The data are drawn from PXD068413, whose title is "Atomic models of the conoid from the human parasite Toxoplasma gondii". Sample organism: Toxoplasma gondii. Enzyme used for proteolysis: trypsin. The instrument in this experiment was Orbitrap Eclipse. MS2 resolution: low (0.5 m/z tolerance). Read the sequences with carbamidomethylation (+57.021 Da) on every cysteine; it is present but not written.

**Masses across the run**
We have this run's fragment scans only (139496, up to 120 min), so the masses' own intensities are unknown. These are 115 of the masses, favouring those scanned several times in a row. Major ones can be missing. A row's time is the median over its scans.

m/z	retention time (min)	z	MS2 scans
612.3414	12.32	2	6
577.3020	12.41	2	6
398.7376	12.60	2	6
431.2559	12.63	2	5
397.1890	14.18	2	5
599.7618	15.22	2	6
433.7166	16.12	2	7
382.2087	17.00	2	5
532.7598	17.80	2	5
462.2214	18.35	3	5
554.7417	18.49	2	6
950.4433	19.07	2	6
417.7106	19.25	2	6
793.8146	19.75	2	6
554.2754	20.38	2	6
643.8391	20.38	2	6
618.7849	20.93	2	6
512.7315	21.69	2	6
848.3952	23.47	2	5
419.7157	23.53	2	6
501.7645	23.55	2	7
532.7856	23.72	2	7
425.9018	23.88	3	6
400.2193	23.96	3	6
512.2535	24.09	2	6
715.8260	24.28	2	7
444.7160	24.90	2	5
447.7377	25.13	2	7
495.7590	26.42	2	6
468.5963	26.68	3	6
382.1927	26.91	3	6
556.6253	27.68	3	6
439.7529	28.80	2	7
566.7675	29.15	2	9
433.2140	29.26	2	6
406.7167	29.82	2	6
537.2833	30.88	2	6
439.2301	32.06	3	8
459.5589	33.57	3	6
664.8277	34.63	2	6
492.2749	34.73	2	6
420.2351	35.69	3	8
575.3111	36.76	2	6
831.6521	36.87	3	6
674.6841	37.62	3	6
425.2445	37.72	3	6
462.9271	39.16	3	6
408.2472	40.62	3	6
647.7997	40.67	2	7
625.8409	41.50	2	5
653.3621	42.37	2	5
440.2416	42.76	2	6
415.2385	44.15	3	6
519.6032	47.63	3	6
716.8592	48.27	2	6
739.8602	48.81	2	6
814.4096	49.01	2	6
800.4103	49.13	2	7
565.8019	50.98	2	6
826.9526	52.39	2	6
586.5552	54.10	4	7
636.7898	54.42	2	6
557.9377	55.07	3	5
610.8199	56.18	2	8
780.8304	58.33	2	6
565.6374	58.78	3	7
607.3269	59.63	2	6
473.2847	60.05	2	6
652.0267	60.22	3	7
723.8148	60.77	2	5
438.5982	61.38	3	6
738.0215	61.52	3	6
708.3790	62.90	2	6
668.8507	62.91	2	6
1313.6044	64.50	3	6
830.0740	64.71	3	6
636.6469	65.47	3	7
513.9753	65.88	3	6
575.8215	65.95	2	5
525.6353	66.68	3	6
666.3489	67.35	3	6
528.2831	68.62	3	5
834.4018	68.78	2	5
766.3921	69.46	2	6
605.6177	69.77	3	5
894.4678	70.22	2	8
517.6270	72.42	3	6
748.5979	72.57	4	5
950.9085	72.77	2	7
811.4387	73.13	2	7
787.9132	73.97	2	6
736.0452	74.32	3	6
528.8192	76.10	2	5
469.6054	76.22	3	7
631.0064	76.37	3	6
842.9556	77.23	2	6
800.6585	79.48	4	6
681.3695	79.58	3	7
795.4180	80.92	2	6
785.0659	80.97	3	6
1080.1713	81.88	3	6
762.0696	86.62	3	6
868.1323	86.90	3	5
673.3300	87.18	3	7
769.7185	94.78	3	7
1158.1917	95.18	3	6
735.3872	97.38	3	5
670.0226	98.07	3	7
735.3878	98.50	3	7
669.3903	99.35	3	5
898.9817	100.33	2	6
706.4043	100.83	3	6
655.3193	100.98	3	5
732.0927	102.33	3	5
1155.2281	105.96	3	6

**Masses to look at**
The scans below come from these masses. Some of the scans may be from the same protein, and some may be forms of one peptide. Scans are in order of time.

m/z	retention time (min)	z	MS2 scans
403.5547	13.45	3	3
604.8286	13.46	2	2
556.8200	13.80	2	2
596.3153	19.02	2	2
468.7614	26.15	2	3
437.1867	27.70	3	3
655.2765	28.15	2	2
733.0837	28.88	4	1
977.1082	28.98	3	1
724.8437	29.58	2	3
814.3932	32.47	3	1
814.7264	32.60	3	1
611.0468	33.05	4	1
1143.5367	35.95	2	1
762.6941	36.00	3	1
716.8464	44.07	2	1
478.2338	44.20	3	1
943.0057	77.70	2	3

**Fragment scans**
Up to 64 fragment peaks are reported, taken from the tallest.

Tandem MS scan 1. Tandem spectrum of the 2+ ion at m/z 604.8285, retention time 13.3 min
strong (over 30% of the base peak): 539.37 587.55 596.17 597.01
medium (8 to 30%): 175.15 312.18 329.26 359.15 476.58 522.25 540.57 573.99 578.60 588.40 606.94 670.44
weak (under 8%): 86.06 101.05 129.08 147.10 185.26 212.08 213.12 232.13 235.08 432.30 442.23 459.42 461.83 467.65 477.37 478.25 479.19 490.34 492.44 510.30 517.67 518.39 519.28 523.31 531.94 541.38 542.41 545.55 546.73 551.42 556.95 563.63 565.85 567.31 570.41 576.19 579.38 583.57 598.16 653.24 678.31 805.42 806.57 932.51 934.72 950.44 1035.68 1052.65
Candidates, best first:
* QEQQRPPLGR: 0.98
From: Uncharacterized protein (TGME49_315510, A0A125YVR2)
What each peak is: 86.06 (L/I immonium) | 101.05 (a(1)) | 175.15 (y(1)) | 232.13 (y(2)) | 442.23 (y(4)) | 476.58 (y(8) 2+) | 522.25 (y(5)-NH3) | 523.31 (y(5)-NH3 iso1) | 539.37 (y(5)) | 596.17 (precursor-H2O 2+) | 653.24 (b(5)-NH3) | 670.44 (b(5)) | 806.57 (y(7)-NH3)

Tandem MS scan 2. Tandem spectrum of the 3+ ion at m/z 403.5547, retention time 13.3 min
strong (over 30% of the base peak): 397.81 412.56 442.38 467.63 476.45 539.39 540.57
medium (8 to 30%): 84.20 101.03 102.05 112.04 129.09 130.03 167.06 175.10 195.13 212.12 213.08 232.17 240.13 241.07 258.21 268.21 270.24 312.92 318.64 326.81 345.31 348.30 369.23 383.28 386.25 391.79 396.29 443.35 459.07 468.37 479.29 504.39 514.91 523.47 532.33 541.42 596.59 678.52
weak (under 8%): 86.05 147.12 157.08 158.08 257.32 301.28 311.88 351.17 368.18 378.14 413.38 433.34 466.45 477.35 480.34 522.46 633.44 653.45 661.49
Same neutral mass as scan 1, at another charge and at about the same time. The peaks in common include that scan's y(1), y(2), y(4), y(5) and y(8) 2+.
Candidates, best first:
* QEQQRPPLGR: 0.99
From: Uncharacterized protein (TGME49_315510, A0A125YVR2)
What each peak is: 86.05 (L/I immonium) | 101.03 (a(1)) | 157.08 (y(1)-H2O) | 175.10 (y(1)) | 232.17 (y(2)) | 240.13 (b(2)-H2O) | 258.21 (b(2)) | 270.24 (y(5) 2+) | 345.31 (y(3)) | 348.30 (y(6) 2+) | 368.18 (b(3)-H2O) | 369.23 (b(3)-NH3) | 386.25 (b(3)) | 397.81 (precursor-H2O 3+) | 412.56 (y(7) 2+) | 442.38 (y(4)) | 443.35 (y(4) iso1) | 476.45 (y(8) 2+) | 539.39 (y(5))

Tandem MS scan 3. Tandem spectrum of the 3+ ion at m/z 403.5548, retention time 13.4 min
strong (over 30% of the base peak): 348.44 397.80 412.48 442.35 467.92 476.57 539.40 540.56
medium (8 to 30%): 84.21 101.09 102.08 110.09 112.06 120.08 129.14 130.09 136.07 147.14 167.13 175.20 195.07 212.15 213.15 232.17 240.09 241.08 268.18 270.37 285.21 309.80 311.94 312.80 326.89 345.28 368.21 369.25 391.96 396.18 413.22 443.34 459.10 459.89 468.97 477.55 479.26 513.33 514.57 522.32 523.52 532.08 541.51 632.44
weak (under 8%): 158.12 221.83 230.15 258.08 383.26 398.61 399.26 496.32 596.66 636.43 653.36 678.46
Same neutral mass as scan 1, at another charge and at about the same time. Recurring here: that scan's y(1), y(2), y(4), y(5) and y(8) 2+.
Candidates, best first:
* QEQQRPPLGR: 0.99
From: Uncharacterized protein (TGME49_315510, A0A125YVR2)
What each peak is: 101.09 (a(1)) | 158.12 (y(1)-NH3) | 175.20 (y(1)) | 221.83 (y(4) 2+) | 230.15 (a(2)) | 232.17 (y(2)) | 258.08 (b(2)) | 270.37 (y(5) 2+) | 345.28 (y(3)) | 348.44 (y(6) 2+) | 368.21 (b(3)-H2O) | 397.80 (precursor-H2O 3+) | 412.48 (y(7) 2+) | 442.35 (y(4)) | 443.34 (y(4) iso1) | 476.57 (y(8) 2+) | 496.32 (b(4)-H2O) | 539.40 (y(5)) | 653.36 (b(5)-NH3) | 678.46 (y(6)-NH3)

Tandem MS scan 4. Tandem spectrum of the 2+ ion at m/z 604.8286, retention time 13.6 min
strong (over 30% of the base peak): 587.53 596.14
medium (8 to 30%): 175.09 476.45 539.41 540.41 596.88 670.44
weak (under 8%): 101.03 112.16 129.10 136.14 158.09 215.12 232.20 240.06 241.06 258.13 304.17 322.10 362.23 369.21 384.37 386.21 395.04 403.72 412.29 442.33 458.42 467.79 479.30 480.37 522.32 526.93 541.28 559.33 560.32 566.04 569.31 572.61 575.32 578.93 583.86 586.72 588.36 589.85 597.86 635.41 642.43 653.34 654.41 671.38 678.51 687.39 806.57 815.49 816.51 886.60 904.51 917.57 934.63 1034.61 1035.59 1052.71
Same neutral mass as scan 3, in a different charge state and at about the same time. Shared peaks include scan 3's b(2), y(1), y(2), y(4), y(5), y(7) 2+ and y(8) 2+.
Candidates, best first:
* QEQQRPPLGR: 0.99
From: Uncharacterized protein (TGME49_315510, A0A125YVR2)
What each peak is: 158.09 (y(1)-NH3) | 175.09 (y(1)) | 215.12 (y(2)-NH3) | 232.20 (y(2)) | 258.13 (b(2)) | 369.21 (b(3)-NH3) | 386.21 (b(3)) | 412.29 (y(7) 2+) | 442.33 (y(4)) | 476.45 (y(8) 2+) | 522.32 (y(5)-NH3) | 539.41 (y(5)) | 540.41 (y(5) iso1) | 596.14 (precursor-H2O 2+) | 642.43 (a(5)) | 653.34 (b(5)-NH3) | 654.41 (b(5)-NH3 iso1) | 670.44 (b(5)) | 671.38 (b(5) iso1) | 678.51 (y(6)-NH3) | 806.57 (y(7)-NH3) | 934.63 (y(8)-NH3) | 1034.61 (b(9)) | 1035.59 (b(9) iso1)

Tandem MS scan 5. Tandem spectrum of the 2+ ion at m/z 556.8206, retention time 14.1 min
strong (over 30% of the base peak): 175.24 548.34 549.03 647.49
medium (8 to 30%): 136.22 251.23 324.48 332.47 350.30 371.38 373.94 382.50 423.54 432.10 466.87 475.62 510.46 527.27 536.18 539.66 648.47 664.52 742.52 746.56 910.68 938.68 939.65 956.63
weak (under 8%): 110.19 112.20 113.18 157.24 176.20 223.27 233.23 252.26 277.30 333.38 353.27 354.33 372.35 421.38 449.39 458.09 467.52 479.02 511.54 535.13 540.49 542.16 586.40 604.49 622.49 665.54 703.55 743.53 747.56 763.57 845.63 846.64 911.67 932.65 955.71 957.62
Candidates, best first:
* YSVVHRPVR: 0.99
From: Uncharacterized protein (TGME49_315510, A0A125YVR2)
What each peak is: 110.19 (H immonium) | 157.24 (y(1)-H2O) | 175.24 (y(1)) | 223.27 (a(2)) | 233.23 (b(2)-H2O) | 251.23 (b(2)) | 350.30 (b(3)) | 353.27 (y(3)-H2O) | 354.33 (y(3)-NH3) | 371.38 (y(3)) | 372.35 (y(3) iso1) | 382.50 (y(6) 2+) | 421.38 (a(4)) | 432.10 (y(7) 2+) | 449.39 (b(4)) | 475.62 (y(8) 2+) | 510.46 (y(4)-NH3) | 511.54 (y(4)-NH3 iso1) | 586.40 (b(5)) | 647.49 (y(5)-NH3) | 648.47 (y(5)-NH3 iso1) | 664.52 (y(5)) | 665.54 (y(5) iso1) | 742.52 (b(6)) | 743.53 (b(6) iso1) | 746.56 (y(6)-NH3) | 747.56 (y(6)-NH3 iso1) | 763.57 (y(6)) | 845.63 (y(7)-NH3) | 846.64 (y(7)-NH3 iso1) | 910.68 (a(8)) | 932.65 (y(8)-NH3) | 938.68 (b(8)) | 939.65 (b(8) iso1)

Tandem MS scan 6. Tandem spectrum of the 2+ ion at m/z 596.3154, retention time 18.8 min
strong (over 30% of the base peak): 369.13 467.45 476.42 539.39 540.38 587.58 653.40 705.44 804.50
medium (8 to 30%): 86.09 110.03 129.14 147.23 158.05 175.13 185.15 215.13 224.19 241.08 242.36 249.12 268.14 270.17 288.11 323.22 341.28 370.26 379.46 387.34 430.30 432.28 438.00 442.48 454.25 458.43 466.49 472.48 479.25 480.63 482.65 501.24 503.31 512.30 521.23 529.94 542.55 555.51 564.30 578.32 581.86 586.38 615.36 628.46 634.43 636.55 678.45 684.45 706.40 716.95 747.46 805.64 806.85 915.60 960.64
Compared with scan 2, the neutral mass is about 17.03 Da lighter. Shared peaks include scan 2's y(1), y(4), y(5) and y(8) 2+. Moved by the same mass: that scan's b(2) to 241.08, b(3) to 369.13.
Candidates, best first:
* (-17.03)-QEQQRPPLGR: 0.99
From: Uncharacterized protein (TGME49_315510, A0A125YVR2)
What each peak is: 86.09 (L/I immonium) | 175.13 (y(1)) | 215.13 (y(2)-NH3) | 224.19 (b(2)-NH3) | 241.08 (b(2)) | 341.28 (a(3)) | 369.13 (b(3)) | 370.26 (b(3) iso1) | 442.48 (y(4)) | 476.42 (y(8) 2+) | 479.25 (b(4)-H2O) | 539.39 (y(5)) | 540.38 (y(5) iso1) | 587.58 (precursor-H2O 2+) | 653.40 (b(5)) | 678.45 (y(6)-NH3) | 960.64 (b(8))

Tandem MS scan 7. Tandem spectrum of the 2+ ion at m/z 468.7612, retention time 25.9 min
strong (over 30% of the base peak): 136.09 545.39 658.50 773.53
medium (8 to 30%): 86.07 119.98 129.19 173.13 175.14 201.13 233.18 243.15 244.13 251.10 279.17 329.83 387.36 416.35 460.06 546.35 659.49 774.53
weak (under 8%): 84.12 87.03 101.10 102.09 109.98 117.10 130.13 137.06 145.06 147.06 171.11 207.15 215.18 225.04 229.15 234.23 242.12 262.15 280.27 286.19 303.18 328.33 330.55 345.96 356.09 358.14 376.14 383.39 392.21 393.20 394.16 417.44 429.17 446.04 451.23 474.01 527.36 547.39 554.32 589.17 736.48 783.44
Candidates, best first:
* YDLELKR: 0.98
From: Uncharacterized protein (TGME49_315510, A0A125YVR2)
What each peak is: 86.07 (L/I immonium) | 175.14 (y(1)) | 251.10 (a(2)) | 279.17 (b(2)) | 286.19 (y(2)-NH3) | 303.18 (y(2)) | 329.83 (y(5) 2+) | 387.36 (y(6) 2+) | 392.21 (b(3)) | 416.35 (y(3)) | 417.44 (y(3) iso1) | 460.06 (precursor-H2O 2+) | 527.36 (y(4)-H2O) | 545.39 (y(4)) | 546.35 (y(4) iso1) | 658.50 (y(5)) | 659.49 (y(5) iso1) | 773.53 (y(6)) | 774.53 (y(6) iso1)

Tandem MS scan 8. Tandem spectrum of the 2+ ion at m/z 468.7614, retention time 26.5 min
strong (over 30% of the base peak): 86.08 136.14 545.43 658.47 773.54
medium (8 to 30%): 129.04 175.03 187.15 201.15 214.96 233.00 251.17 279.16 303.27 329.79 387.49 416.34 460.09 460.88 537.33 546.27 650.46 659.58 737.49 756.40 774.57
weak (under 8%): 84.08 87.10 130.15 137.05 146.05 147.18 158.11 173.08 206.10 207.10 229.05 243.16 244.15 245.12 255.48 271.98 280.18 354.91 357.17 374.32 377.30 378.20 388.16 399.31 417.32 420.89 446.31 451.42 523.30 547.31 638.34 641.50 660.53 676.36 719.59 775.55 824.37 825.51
Same precursor as scan 7. The peaks in common include scan 7's y(1), y(2), y(3), y(4), y(5), y(5) 2+, y(6) and y(6) 2+.
Candidates, best first:
* YDLELKR: 0.99
From: Uncharacterized protein (TGME49_315510, A0A125YVR2)
What each peak is: 86.08 (L/I immonium) | 158.11 (y(1)-NH3) | 175.03 (y(1)) | 251.17 (a(2)) | 279.16 (b(2)) | 303.27 (y(2)) | 329.79 (y(5) 2+) | 374.32 (b(3)-H2O) | 387.49 (y(6) 2+) | 399.31 (y(3)-NH3) | 416.34 (y(3)) | 417.32 (y(3) iso1) | 460.09 (precursor-H2O 2+) | 545.43 (y(4)) | 546.27 (y(4) iso1) | 641.50 (y(5)-NH3) | 658.47 (y(5)) | 659.58 (y(5) iso1) | 756.40 (y(6)-NH3) | 773.54 (y(6)) | 774.57 (y(6) iso1)

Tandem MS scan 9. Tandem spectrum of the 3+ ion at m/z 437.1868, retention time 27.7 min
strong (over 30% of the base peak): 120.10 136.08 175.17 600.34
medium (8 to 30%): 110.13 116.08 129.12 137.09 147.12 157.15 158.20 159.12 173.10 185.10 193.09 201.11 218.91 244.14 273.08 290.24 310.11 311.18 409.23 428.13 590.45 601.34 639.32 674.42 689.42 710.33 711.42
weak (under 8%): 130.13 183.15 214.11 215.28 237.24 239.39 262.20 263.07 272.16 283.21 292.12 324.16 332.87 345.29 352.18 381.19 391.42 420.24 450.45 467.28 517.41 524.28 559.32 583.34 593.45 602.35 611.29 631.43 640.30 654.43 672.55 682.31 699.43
Candidates, best first:
* GDHVDDAYFDR: 0.99
From: Uncharacterized protein (TGME49_315510, A0A125YVR2)
What each peak is: 110.13 (H immonium) | 120.10 (F immonium) | 136.08 (Y immonium) | 157.15 (y(1)-H2O) | 173.10 (b(2)) | 175.17 (y(1)) | 272.16 (y(2)-H2O) | 290.24 (y(2)) | 292.12 (b(3)-H2O) | 310.11 (b(3)) | 409.23 (b(4)) | 420.24 (y(3)-NH3) | 524.28 (b(5)) | 583.34 (y(4)-NH3) | 600.34 (y(4)) | 601.34 (y(4) iso1) | 639.32 (b(6)) | 640.30 (b(6) iso1) | 710.33 (b(7)) | 711.42 (b(7) iso1)

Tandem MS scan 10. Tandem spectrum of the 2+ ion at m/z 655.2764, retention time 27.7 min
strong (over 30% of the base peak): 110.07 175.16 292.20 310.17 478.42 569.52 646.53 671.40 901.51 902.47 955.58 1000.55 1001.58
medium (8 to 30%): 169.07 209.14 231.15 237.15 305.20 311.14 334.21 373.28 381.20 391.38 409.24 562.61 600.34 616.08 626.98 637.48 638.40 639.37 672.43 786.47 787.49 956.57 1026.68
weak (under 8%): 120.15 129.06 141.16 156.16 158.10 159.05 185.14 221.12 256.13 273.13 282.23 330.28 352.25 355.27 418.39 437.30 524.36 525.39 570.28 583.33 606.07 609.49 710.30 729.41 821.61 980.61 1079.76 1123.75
The same neutral mass as scan 9, in a different charge state and at about the same time. Recurring here: scan 9's b(3), b(4), b(5), b(7), y(1) and y(4).
Candidates, best first:
* GDHVDDAYFDR: 0.99
From: Uncharacterized protein (TGME49_315510, A0A125YVR2)
What each peak is: 110.07 (H immonium) | 120.15 (F immonium) | 158.10 (y(1)-NH3) | 175.16 (y(1)) | 273.13 (y(2)-NH3) | 282.23 (a(3)) | 292.20 (b(3)-H2O) | 310.17 (b(3)) | 381.20 (a(4)) | 391.38 (b(4)-H2O) | 409.24 (b(4)) | 437.30 (y(3)) | 524.36 (b(5)) | 569.52 (y(9) 2+) | 583.33 (y(4)-NH3) | 600.34 (y(4)) | 626.98 (y(10) 2+) | 646.53 (precursor-H2O 2+) | 671.40 (y(5)) | 672.43 (y(5) iso1) | 710.30 (b(7)) | 786.47 (y(6)) | 787.49 (y(6) iso1) | 901.51 (y(7)) | 902.47 (y(7) iso1) | 1000.55 (y(8)) | 1001.58 (y(8) iso1)

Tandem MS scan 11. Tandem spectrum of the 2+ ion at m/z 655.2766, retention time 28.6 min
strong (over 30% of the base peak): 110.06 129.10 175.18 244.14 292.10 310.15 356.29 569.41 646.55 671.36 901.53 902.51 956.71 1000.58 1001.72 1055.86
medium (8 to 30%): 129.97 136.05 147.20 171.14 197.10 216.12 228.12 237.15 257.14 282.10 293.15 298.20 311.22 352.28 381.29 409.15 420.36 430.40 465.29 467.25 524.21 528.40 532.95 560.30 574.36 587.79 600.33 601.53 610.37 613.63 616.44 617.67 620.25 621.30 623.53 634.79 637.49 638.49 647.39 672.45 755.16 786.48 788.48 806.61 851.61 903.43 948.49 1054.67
The same neutral mass as scan 9, in a different charge state. Recurring here: that scan's b(3), b(4), b(5), y(1) and y(4).
Candidates, best first:
* GDHVDDAYFDR: 0.99
From: Uncharacterized protein (TGME49_315510, A0A125YVR2)
What each peak is: 110.06 (H immonium) | 136.05 (Y immonium) | 175.18 (y(1)) | 282.10 (a(3)) | 292.10 (b(3)-H2O) | 310.15 (b(3)) | 381.29 (a(4)) | 409.15 (b(4)) | 524.21 (b(5)) | 569.41 (y(9) 2+) | 600.33 (y(4)) | 621.30 (b(6)-H2O) | 646.55 (precursor-H2O 2+) | 671.36 (y(5)) | 672.45 (y(5) iso1) | 786.48 (y(6)) | 901.53 (y(7)) | 902.51 (y(7) iso1) | 1000.58 (y(8)) | 1001.72 (y(8) iso1)

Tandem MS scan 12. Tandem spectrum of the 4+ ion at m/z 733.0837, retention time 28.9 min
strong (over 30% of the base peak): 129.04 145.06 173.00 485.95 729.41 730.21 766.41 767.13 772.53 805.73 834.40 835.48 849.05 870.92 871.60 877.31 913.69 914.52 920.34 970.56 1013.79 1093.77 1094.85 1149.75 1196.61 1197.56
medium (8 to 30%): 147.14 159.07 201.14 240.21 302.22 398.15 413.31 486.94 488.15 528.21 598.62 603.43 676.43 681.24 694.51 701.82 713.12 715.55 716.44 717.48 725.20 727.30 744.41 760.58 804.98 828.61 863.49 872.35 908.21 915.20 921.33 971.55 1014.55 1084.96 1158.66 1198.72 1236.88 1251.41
Candidates, best first:
* TAEQSVQCSLEDEKKPEPETN(+0.98)DTHR: 0.95
From: Uncharacterized protein (TGME49_315510, A0A125YVR2)
What each peak is: 145.06 (a(2)) | 173.00 (b(2)) | 302.22 (b(3)) | 413.31 (y(3)) | 485.95 (y(8) 2+) | 528.21 (y(4) or y(13) 3+) | 676.43 (y(17) 3+) | 716.44 (a(7)) | 744.41 (y(6) or b(7)) | 834.40 (y(21) 3+) | 849.05 (y(14) 2+) | 913.69 (y(15) 2+) | 970.56 (y(8)) | 971.55 (y(8) iso1) | 1013.79 (y(17) 2+) | 1093.77 (y(18) 2+ or b(19) 2+) | 1196.61 (y(10))

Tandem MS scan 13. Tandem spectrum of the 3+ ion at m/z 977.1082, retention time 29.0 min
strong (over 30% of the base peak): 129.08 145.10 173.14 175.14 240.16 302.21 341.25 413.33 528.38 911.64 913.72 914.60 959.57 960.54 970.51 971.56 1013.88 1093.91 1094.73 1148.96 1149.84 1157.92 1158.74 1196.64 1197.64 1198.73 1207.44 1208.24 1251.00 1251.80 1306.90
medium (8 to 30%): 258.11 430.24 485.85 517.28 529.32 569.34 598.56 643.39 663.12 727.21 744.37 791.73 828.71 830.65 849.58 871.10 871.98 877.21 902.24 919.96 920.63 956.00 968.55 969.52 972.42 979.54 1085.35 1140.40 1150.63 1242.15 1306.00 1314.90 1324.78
The same neutral mass as scan 12, in a different charge state and at about the same time. Shared peaks include scan 12's b(2), b(3), y(3), y(8), y(8) 2+, y(10), y(15) 2+ and y(17) 2+.
Candidates, best first:
* TAEQSVQCSLEDEKKPEPETN(+0.98)DTHR: 0.98
From: Uncharacterized protein (TGME49_315510, A0A125YVR2)
What each peak is: 145.10 (a(2)) | 173.14 (b(2)) | 175.14 (y(1)) | 302.21 (b(3)) | 413.33 (y(3)) | 430.24 (b(4)) | 485.85 (y(8) 2+) | 517.28 (b(5)) | 528.38 (y(4)) | 529.32 (y(4) iso1) | 643.39 (y(5)) | 663.12 (y(11) 2+) | 727.21 (y(12) 2+) | 744.37 (y(6)) | 791.73 (y(13) 2+) | 877.21 (y(22) 3+) | 913.72 (y(15) 2+) | 919.96 (y(23) 3+) | 970.51 (y(8)) | 971.56 (y(8) iso1) | 1013.88 (y(17) 2+) | 1093.91 (y(18) 2+ or b(19) 2+) | 1157.92 (y(19) 2+) | 1196.64 (y(10)) | 1197.64 (y(10) iso1) | 1207.44 (y(20) 2+) | 1251.00 (y(21) 2+) | 1314.90 (y(22) 2+) | 1324.78 (y(11))

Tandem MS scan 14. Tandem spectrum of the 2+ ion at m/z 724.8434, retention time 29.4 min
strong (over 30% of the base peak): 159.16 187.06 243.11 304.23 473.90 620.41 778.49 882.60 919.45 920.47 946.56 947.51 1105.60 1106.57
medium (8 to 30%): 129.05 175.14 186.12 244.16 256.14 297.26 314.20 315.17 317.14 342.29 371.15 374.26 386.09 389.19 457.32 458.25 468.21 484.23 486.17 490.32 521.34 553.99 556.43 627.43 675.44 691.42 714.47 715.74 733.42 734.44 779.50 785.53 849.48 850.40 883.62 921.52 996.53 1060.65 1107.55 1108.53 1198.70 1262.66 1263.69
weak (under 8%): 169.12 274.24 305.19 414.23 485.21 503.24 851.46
Candidates, best first:
* SVSDNPASAVM(+15.99)QAR: 0.99
From: Uncharacterized protein (TGME49_315510, A0A125YVR2)
What each peak is: 159.16 (a(2)) | 169.12 (b(2)-H2O) | 175.14 (y(1)) | 187.06 (b(2)) | 256.14 (b(3)-H2O) | 274.24 (b(3)) | 371.15 (b(4)-H2O) | 374.26 (y(3)) | 389.19 (b(4)) | 473.90 (y(9) 2+) | 486.17 (b(5)-NH3) | 503.24 (b(5)) | 521.34 (y(4)) | 620.41 (y(5)) | 691.42 (y(6)) | 715.74 (precursor-H2O 2+) | 778.49 (y(7)) | 779.50 (y(7) iso1) | 849.48 (y(8)) | 850.40 (y(8) iso1) | 946.56 (y(9)) | 947.51 (y(9) iso1) | 1060.65 (y(10)) | 1262.66 (y(12)) | 1263.69 (y(12) iso1)

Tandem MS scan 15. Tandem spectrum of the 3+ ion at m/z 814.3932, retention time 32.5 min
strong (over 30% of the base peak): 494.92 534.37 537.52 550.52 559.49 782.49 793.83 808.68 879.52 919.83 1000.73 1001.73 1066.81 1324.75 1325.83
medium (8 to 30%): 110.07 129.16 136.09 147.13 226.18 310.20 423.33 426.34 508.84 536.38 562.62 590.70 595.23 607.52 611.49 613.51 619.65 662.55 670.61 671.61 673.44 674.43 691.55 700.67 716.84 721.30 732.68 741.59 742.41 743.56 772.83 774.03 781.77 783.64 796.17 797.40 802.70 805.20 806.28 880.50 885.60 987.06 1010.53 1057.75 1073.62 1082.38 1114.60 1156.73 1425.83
Candidates, best first:
* RVYDHAHHTPLNPDDSYLYK: 0.99
From: Uncharacterized protein (TGME49_315510, A0A125YVR2)
What each peak is: 110.07 (H immonium) | 129.16 (a(1) or y(1)-H2O) | 136.09 (Y immonium) | 147.13 (y(1)) | 310.20 (y(2)) | 423.33 (y(3)) | 508.84 (b(8) 2+) | 534.37 (b(4)) | 559.49 (b(9) 2+) | 619.65 (b(16) 3+) | 673.44 (y(5)) | 721.30 (b(12) 2+) | 742.41 (b(6)) | 808.68 (precursor-H2O 3+) | 879.52 (b(7)) | 880.50 (b(7) iso1) | 1000.73 (y(8)) | 1057.75 (b(18)-H2O 2+) | 1066.81 (b(18) 2+) | 1114.60 (y(9)) | 1324.75 (y(11)) | 1325.83 (y(11) iso1) | 1425.83 (y(12))

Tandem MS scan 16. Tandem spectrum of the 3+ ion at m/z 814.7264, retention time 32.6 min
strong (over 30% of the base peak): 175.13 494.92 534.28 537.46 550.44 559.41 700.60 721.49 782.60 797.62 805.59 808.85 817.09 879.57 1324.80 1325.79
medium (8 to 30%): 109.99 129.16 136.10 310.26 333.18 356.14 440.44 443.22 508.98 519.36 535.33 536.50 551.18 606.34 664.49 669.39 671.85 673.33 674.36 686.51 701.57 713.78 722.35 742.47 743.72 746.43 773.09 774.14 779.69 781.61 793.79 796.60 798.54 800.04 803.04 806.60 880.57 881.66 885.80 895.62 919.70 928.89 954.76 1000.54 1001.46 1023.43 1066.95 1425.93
Candidates, best first:
* RVYDHAHHTPLNPDDSYLYK picked at isotope +1: 0.95
From: Uncharacterized protein (TGME49_315510, A0A125YVR2)
What each peak is: 109.99 (H immonium) | 136.10 (Y immonium) | 310.26 (y(2)) | 440.44 (b(7) 2+) | 508.98 (b(8) 2+) | 534.28 (b(4)) | 535.33 (b(4) iso1) | 559.41 (b(9) 2+) | 664.49 (b(11) 2+) | 673.33 (y(5)) | 713.78 (y(12) 2+) | 721.49 (b(12) 2+) | 742.47 (b(6)) | 773.09 (y(13)-H2O 2+) | 808.85 (precursor-H2O 3+) | 879.57 (b(7)) | 880.57 (b(7) iso1) | 919.70 (b(16)-H2O 2+) | 928.89 (b(16) 2+) | 954.76 (y(16) 2+) | 1000.54 (y(8)) | 1001.46 (y(8) iso1) | 1066.95 (b(18) 2+) | 1324.80 (y(11)) | 1325.79 (y(11) iso1) | 1425.93 (y(12))

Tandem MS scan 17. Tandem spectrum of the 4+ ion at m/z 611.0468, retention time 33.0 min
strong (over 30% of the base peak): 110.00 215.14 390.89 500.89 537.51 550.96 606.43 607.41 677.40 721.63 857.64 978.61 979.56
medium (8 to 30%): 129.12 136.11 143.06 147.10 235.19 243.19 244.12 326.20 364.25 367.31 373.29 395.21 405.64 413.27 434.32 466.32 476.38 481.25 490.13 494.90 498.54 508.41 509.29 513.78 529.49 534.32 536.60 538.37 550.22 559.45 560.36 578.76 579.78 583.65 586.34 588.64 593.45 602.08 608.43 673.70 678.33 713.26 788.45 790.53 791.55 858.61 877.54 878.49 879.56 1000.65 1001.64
Same neutral mass as scan 15, at another charge. Recurring here: scan 15's b(4), b(7), b(9) 2+, b(12) 2+, y(1) and y(8).
Candidates, best first:
* RVYDHAHHTPLNPDDSYLYK: 0.99
From: Uncharacterized protein (TGME49_315510, A0A125YVR2)
What each peak is: 110.00 (H immonium) | 136.11 (Y immonium) | 147.10 (y(1)) | 500.89 (y(8) 2+) | 534.32 (b(4)) | 559.45 (b(9) 2+) | 586.34 (y(4)) | 713.26 (y(12) 2+) | 721.63 (b(12) 2+) | 788.45 (y(6)) | 879.56 (b(7)) | 1000.65 (y(8)) | 1001.64 (y(8) iso1)

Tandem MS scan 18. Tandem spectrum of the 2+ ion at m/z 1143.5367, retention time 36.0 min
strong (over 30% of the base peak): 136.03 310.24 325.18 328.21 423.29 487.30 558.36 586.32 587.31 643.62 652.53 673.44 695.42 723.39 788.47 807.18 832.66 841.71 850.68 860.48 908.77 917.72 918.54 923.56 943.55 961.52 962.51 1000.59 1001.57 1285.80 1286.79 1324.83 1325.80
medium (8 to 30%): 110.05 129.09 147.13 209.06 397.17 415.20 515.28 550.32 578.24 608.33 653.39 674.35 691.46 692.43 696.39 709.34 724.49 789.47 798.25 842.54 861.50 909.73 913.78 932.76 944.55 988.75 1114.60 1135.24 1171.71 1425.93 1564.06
Candidates, best first:
* VYDHAHHTPLNPDDSYLYK picked at isotope +1: 0.99
From: Uncharacterized protein (TGME49_315510, A0A125YVR2)
What each peak is: 110.05 (H immonium) | 129.09 (y(1)-H2O) | 136.03 (Y immonium) | 147.13 (y(1)) | 310.24 (y(2)) | 423.29 (y(3)) | 487.30 (a(4)) | 515.28 (b(4)) | 586.32 (b(5) or y(4)) | 643.62 (b(11) 2+) | 673.44 (y(5)) | 674.35 (y(5) iso1) | 695.42 (a(6)) | 723.39 (b(6)) | 724.49 (b(6) iso1) | 788.47 (y(6)) | 807.18 (b(14) 2+) | 850.68 (y(14) 2+ or b(15) 2+) | 860.48 (b(7)) | 861.50 (b(7) iso1) | 943.55 (b(8)-H2O) | 944.55 (b(8)-H2O iso1) | 961.52 (b(8)) | 962.51 (b(8) iso1) | 988.75 (b(17) 2+) | 1000.59 (y(8)) | 1001.57 (y(8) iso1) | 1114.60 (y(9)) | 1171.71 (b(10)) | 1285.80 (b(11)) | 1324.83 (y(11)) | 1325.80 (y(11) iso1) | 1425.93 (y(12))

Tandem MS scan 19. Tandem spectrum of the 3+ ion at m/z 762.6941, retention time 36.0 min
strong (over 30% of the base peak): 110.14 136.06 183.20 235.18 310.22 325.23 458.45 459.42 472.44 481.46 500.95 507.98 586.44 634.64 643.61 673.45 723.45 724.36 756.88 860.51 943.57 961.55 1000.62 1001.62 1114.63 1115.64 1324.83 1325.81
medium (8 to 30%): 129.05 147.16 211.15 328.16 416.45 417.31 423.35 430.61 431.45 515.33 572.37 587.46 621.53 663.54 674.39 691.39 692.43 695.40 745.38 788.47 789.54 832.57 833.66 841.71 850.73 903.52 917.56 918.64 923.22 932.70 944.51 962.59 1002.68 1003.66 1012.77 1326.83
Candidates, best first:
* VYDHAHHTPLNPDDSYLYK picked at isotope +1: 0.95
From: Uncharacterized protein (TGME49_315510, A0A125YVR2)
What each peak is: 110.14 (H immonium) | 136.06 (Y immonium) | 147.16 (y(1)) | 235.18 (a(2)) | 310.22 (y(2)) | 423.35 (y(3)) | 481.46 (b(8) 2+) | 500.95 (y(8) 2+) | 515.33 (b(4)) | 586.44 (y(4)) | 587.46 (y(4) iso1) | 643.61 (b(11) 2+) | 673.45 (y(5)) | 695.40 (a(6)) | 723.45 (b(6)) | 788.47 (y(6)) | 841.71 (b(15)-H2O 2+ or y(14)-H2O 2+) | 850.73 (y(14) 2+ or b(15) 2+) | 860.51 (b(7)) | 903.52 (y(7)) | 923.22 (b(16)-H2O 2+) | 943.57 (b(8)-H2O) | 944.51 (b(8)-H2O iso1) | 961.55 (b(8)) | 962.59 (b(8) iso1) | 1000.62 (y(8)) | 1114.63 (y(9)) | 1115.64 (y(9) iso1) | 1324.83 (y(11))

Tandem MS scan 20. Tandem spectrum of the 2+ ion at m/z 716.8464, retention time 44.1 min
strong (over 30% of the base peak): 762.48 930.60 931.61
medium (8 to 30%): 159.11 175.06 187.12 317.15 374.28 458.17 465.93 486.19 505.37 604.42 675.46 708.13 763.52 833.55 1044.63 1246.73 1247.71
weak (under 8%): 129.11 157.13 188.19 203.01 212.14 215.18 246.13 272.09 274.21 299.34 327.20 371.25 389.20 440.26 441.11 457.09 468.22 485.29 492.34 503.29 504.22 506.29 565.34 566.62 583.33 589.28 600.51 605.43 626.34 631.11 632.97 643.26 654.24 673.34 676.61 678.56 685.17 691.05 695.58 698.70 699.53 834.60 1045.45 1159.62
Relative to scan 14, this peptide measures about 15.99 Da lighter. Shared peaks include that scan's b(2), b(3), b(4), b(5), y(1) and y(3). Moved by the same mass: that scan's y(4) to 505.37, y(5) to 604.42, y(6) to 675.46, y(7) to 762.48, y(8) to 833.55.
Candidates, best first:
* SVSDNPASAVMQAR: 0.99
From: Uncharacterized protein (TGME49_315510, A0A125YVR2)
What each peak is: 157.13 (y(1)-H2O) | 159.11 (a(2)) | 175.06 (y(1)) | 187.12 (b(2)) | 274.21 (b(3)) | 371.25 (b(4)-H2O) | 374.28 (y(3)) | 389.20 (b(4)) | 465.93 (y(9) 2+) | 485.29 (b(5)-H2O) | 486.19 (b(5)-NH3) | 503.29 (b(5)) | 505.37 (y(4)) | 506.29 (y(4) iso1) | 583.33 (b(6)-NH3) | 604.42 (y(5)) | 605.43 (y(5) iso1) | 675.46 (y(6)) | 676.61 (y(6) iso1) | 708.13 (precursor-H2O 2+) | 762.48 (y(7)) | 763.52 (y(7) iso1) | 833.55 (y(8)) | 834.60 (y(8) iso1) | 930.60 (y(9)) | 931.61 (y(9) iso1) | 1044.63 (y(10)) | 1045.45 (y(10) iso1) | 1246.73 (y(12)) | 1247.71 (y(12) iso1)

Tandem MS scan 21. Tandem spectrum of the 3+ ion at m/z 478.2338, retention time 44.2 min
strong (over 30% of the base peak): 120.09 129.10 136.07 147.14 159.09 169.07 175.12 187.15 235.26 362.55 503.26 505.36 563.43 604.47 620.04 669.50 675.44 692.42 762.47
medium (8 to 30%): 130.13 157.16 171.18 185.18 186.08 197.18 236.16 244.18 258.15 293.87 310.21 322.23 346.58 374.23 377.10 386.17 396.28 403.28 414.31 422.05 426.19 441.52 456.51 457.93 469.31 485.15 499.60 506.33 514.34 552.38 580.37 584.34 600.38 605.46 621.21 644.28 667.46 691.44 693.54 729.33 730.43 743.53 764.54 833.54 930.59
Same neutral mass as scan 20, at another charge and at about the same time. Shared peaks include scan 20's y(1), y(3), y(4), y(5), y(6), y(7), y(8) and y(9).
Candidates, best first:
* SVSDNPASAVMQAR: 0.99
From: Uncharacterized protein (TGME49_315510, A0A125YVR2)
What each peak is: 157.16 (y(1)-H2O) | 159.09 (a(2)) | 175.12 (y(1)) | 187.15 (b(2)) | 374.23 (y(3)) | 503.26 (b(5)) | 505.36 (y(4)) | 506.33 (y(4) iso1) | 580.37 (y(11) 2+) | 600.38 (b(6)) | 604.47 (y(5)) | 675.44 (y(6)) | 762.47 (y(7)) | 833.54 (y(8)) | 930.59 (y(9))

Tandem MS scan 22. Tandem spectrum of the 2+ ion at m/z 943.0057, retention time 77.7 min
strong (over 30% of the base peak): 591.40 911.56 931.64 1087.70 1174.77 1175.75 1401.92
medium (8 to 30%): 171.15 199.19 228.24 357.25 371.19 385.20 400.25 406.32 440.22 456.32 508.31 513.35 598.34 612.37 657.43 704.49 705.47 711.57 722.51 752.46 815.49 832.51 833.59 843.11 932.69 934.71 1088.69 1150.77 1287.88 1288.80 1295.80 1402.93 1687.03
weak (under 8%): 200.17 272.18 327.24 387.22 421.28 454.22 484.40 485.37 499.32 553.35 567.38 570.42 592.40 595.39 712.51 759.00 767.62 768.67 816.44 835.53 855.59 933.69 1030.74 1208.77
Candidates, best first:
* VVGDINISGVVQLGQSGDK: 0.99
From: Uncharacterized protein (TGME49_315510, A0A125YVR2)
What each peak is: 171.15 (a(2)) | 199.19 (b(2)) | 228.24 (a(3)) | 371.19 (b(4)) | 406.32 (y(4)) | 456.32 (a(5)) | 484.40 (b(5)) | 570.42 (a(6)) | 591.40 (y(6)) | 592.40 (y(6) iso1) | 598.34 (b(6)) | 704.49 (y(7)) | 705.47 (y(7) iso1) | 711.57 (b(7)) | 712.51 (b(7) iso1) | 815.49 (y(8)-NH3 or y(16) 2+) | 832.51 (y(8)) | 833.59 (y(8) iso1) | 855.59 (b(9)) | 931.64 (y(9)) | 932.69 (y(9) iso1) | 1030.74 (y(10)) | 1087.70 (y(11)) | 1088.69 (y(11) iso1) | 1174.77 (y(12)) | 1175.75 (y(12) iso1) | 1287.88 (y(13)) | 1288.80 (y(13) iso1) | 1401.92 (y(14)) | 1402.93 (y(14) iso1) | 1687.03 (y(17))

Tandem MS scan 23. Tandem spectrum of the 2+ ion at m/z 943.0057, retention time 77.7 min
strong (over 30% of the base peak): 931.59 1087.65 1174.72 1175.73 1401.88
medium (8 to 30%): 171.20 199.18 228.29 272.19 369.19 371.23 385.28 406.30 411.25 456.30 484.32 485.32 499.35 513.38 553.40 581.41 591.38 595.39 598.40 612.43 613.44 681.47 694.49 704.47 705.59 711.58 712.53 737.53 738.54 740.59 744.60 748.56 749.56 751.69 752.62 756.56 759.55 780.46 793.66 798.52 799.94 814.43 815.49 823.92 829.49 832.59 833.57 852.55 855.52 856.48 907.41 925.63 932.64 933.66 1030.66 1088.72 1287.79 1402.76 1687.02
Same precursor as scan 22 and at about the same time. Shared peaks include that scan's y(8), y(9), y(10), y(11), y(12), y(13), y(14) and y(17).
Candidates, best first:
* VVGDINISGVVQLGQSGDK: 0.99
From: Uncharacterized protein (TGME49_315510, A0A125YVR2)
What each peak is: 171.20 (a(2)) | 199.18 (b(2)) | 228.29 (a(3)) | 371.23 (b(4)) | 406.30 (y(4)) | 456.30 (a(5)) | 484.32 (b(5)) | 581.41 (b(6)-NH3) | 591.38 (y(6)) | 598.40 (b(6)) | 694.49 (b(7)-NH3) | 704.47 (y(7)) | 705.59 (y(7) iso1) | 711.58 (b(7)) | 712.53 (b(7) iso1) | 780.46 (b(8)-H2O) | 798.52 (b(8)) | 814.43 (y(8)-H2O) | 815.49 (y(8)-NH3 or y(16) 2+) | 832.59 (y(8)) | 833.57 (y(8) iso1) | 855.52 (b(9)) | 931.59 (y(9)) | 932.64 (y(9) iso1) | 1030.66 (y(10)) | 1087.65 (y(11)) | 1088.72 (y(11) iso1) | 1174.72 (y(12)) | 1175.73 (y(12) iso1) | 1287.79 (y(13)) | 1401.88 (y(14)) | 1402.76 (y(14) iso1) | 1687.02 (y(17))

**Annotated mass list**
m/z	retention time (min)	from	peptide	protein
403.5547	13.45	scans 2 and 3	QEQQRPPLGR	Uncharacterized protein (A0A125YVR2)
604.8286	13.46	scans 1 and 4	QEQQRPPLGR	Uncharacterized protein (A0A125YVR2)
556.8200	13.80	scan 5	YSVVHRPVR	Uncharacterized protein (A0A125YVR2)
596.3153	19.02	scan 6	(-17.03)-QEQQRPPLGR	Uncharacterized protein (A0A125YVR2)
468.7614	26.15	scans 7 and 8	YDLELKR	Uncharacterized protein (A0A125YVR2)
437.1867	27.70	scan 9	GDHVDDAYFDR	Uncharacterized protein (A0A125YVR2)
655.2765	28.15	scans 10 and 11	GDHVDDAYFDR	Uncharacterized protein (A0A125YVR2)
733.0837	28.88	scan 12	TAEQSVQCSLEDEKKPEPETN(+0.98)DTHR	Uncharacterized protein (A0A125YVR2)
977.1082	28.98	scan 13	TAEQSVQCSLEDEKKPEPETN(+0.98)DTHR	Uncharacterized protein (A0A125YVR2)
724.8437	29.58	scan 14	SVSDNPASAVM(+15.99)QAR	Uncharacterized protein (A0A125YVR2)
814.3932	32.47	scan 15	RVYDHAHHTPLNPDDSYLYK	Uncharacterized protein (A0A125YVR2)
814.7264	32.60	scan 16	RVYDHAHHTPLNPDDSYLYK picked at isotope +1	Uncharacterized protein (A0A125YVR2)
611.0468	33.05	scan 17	RVYDHAHHTPLNPDDSYLYK	Uncharacterized protein (A0A125YVR2)
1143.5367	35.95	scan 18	VYDHAHHTPLNPDDSYLYK picked at isotope +1	Uncharacterized protein (A0A125YVR2)
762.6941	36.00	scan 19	VYDHAHHTPLNPDDSYLYK picked at isotope +1	Uncharacterized protein (A0A125YVR2)
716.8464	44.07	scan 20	SVSDNPASAVMQAR	Uncharacterized protein (A0A125YVR2)
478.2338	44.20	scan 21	SVSDNPASAVMQAR	Uncharacterized protein (A0A125YVR2)
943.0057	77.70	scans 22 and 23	VVGDINISGVVQLGQSGDK	Uncharacterized protein (A0A125YVR2)

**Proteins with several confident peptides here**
- Scans 1, 2, 3, 4, 5, 6, 7, 8, 9, 10, 11, 12, 13, 14, 15, 16, 17, 18, 19, 20, 21, 22 and 23: 9 peptides of Uncharacterized protein (TGME49_315510, A0A125YVR2). These scans cover residues 125-149, 153-171, 179-198, 213-219, 225-234, 246-259 and 262-281 of its 460 residues.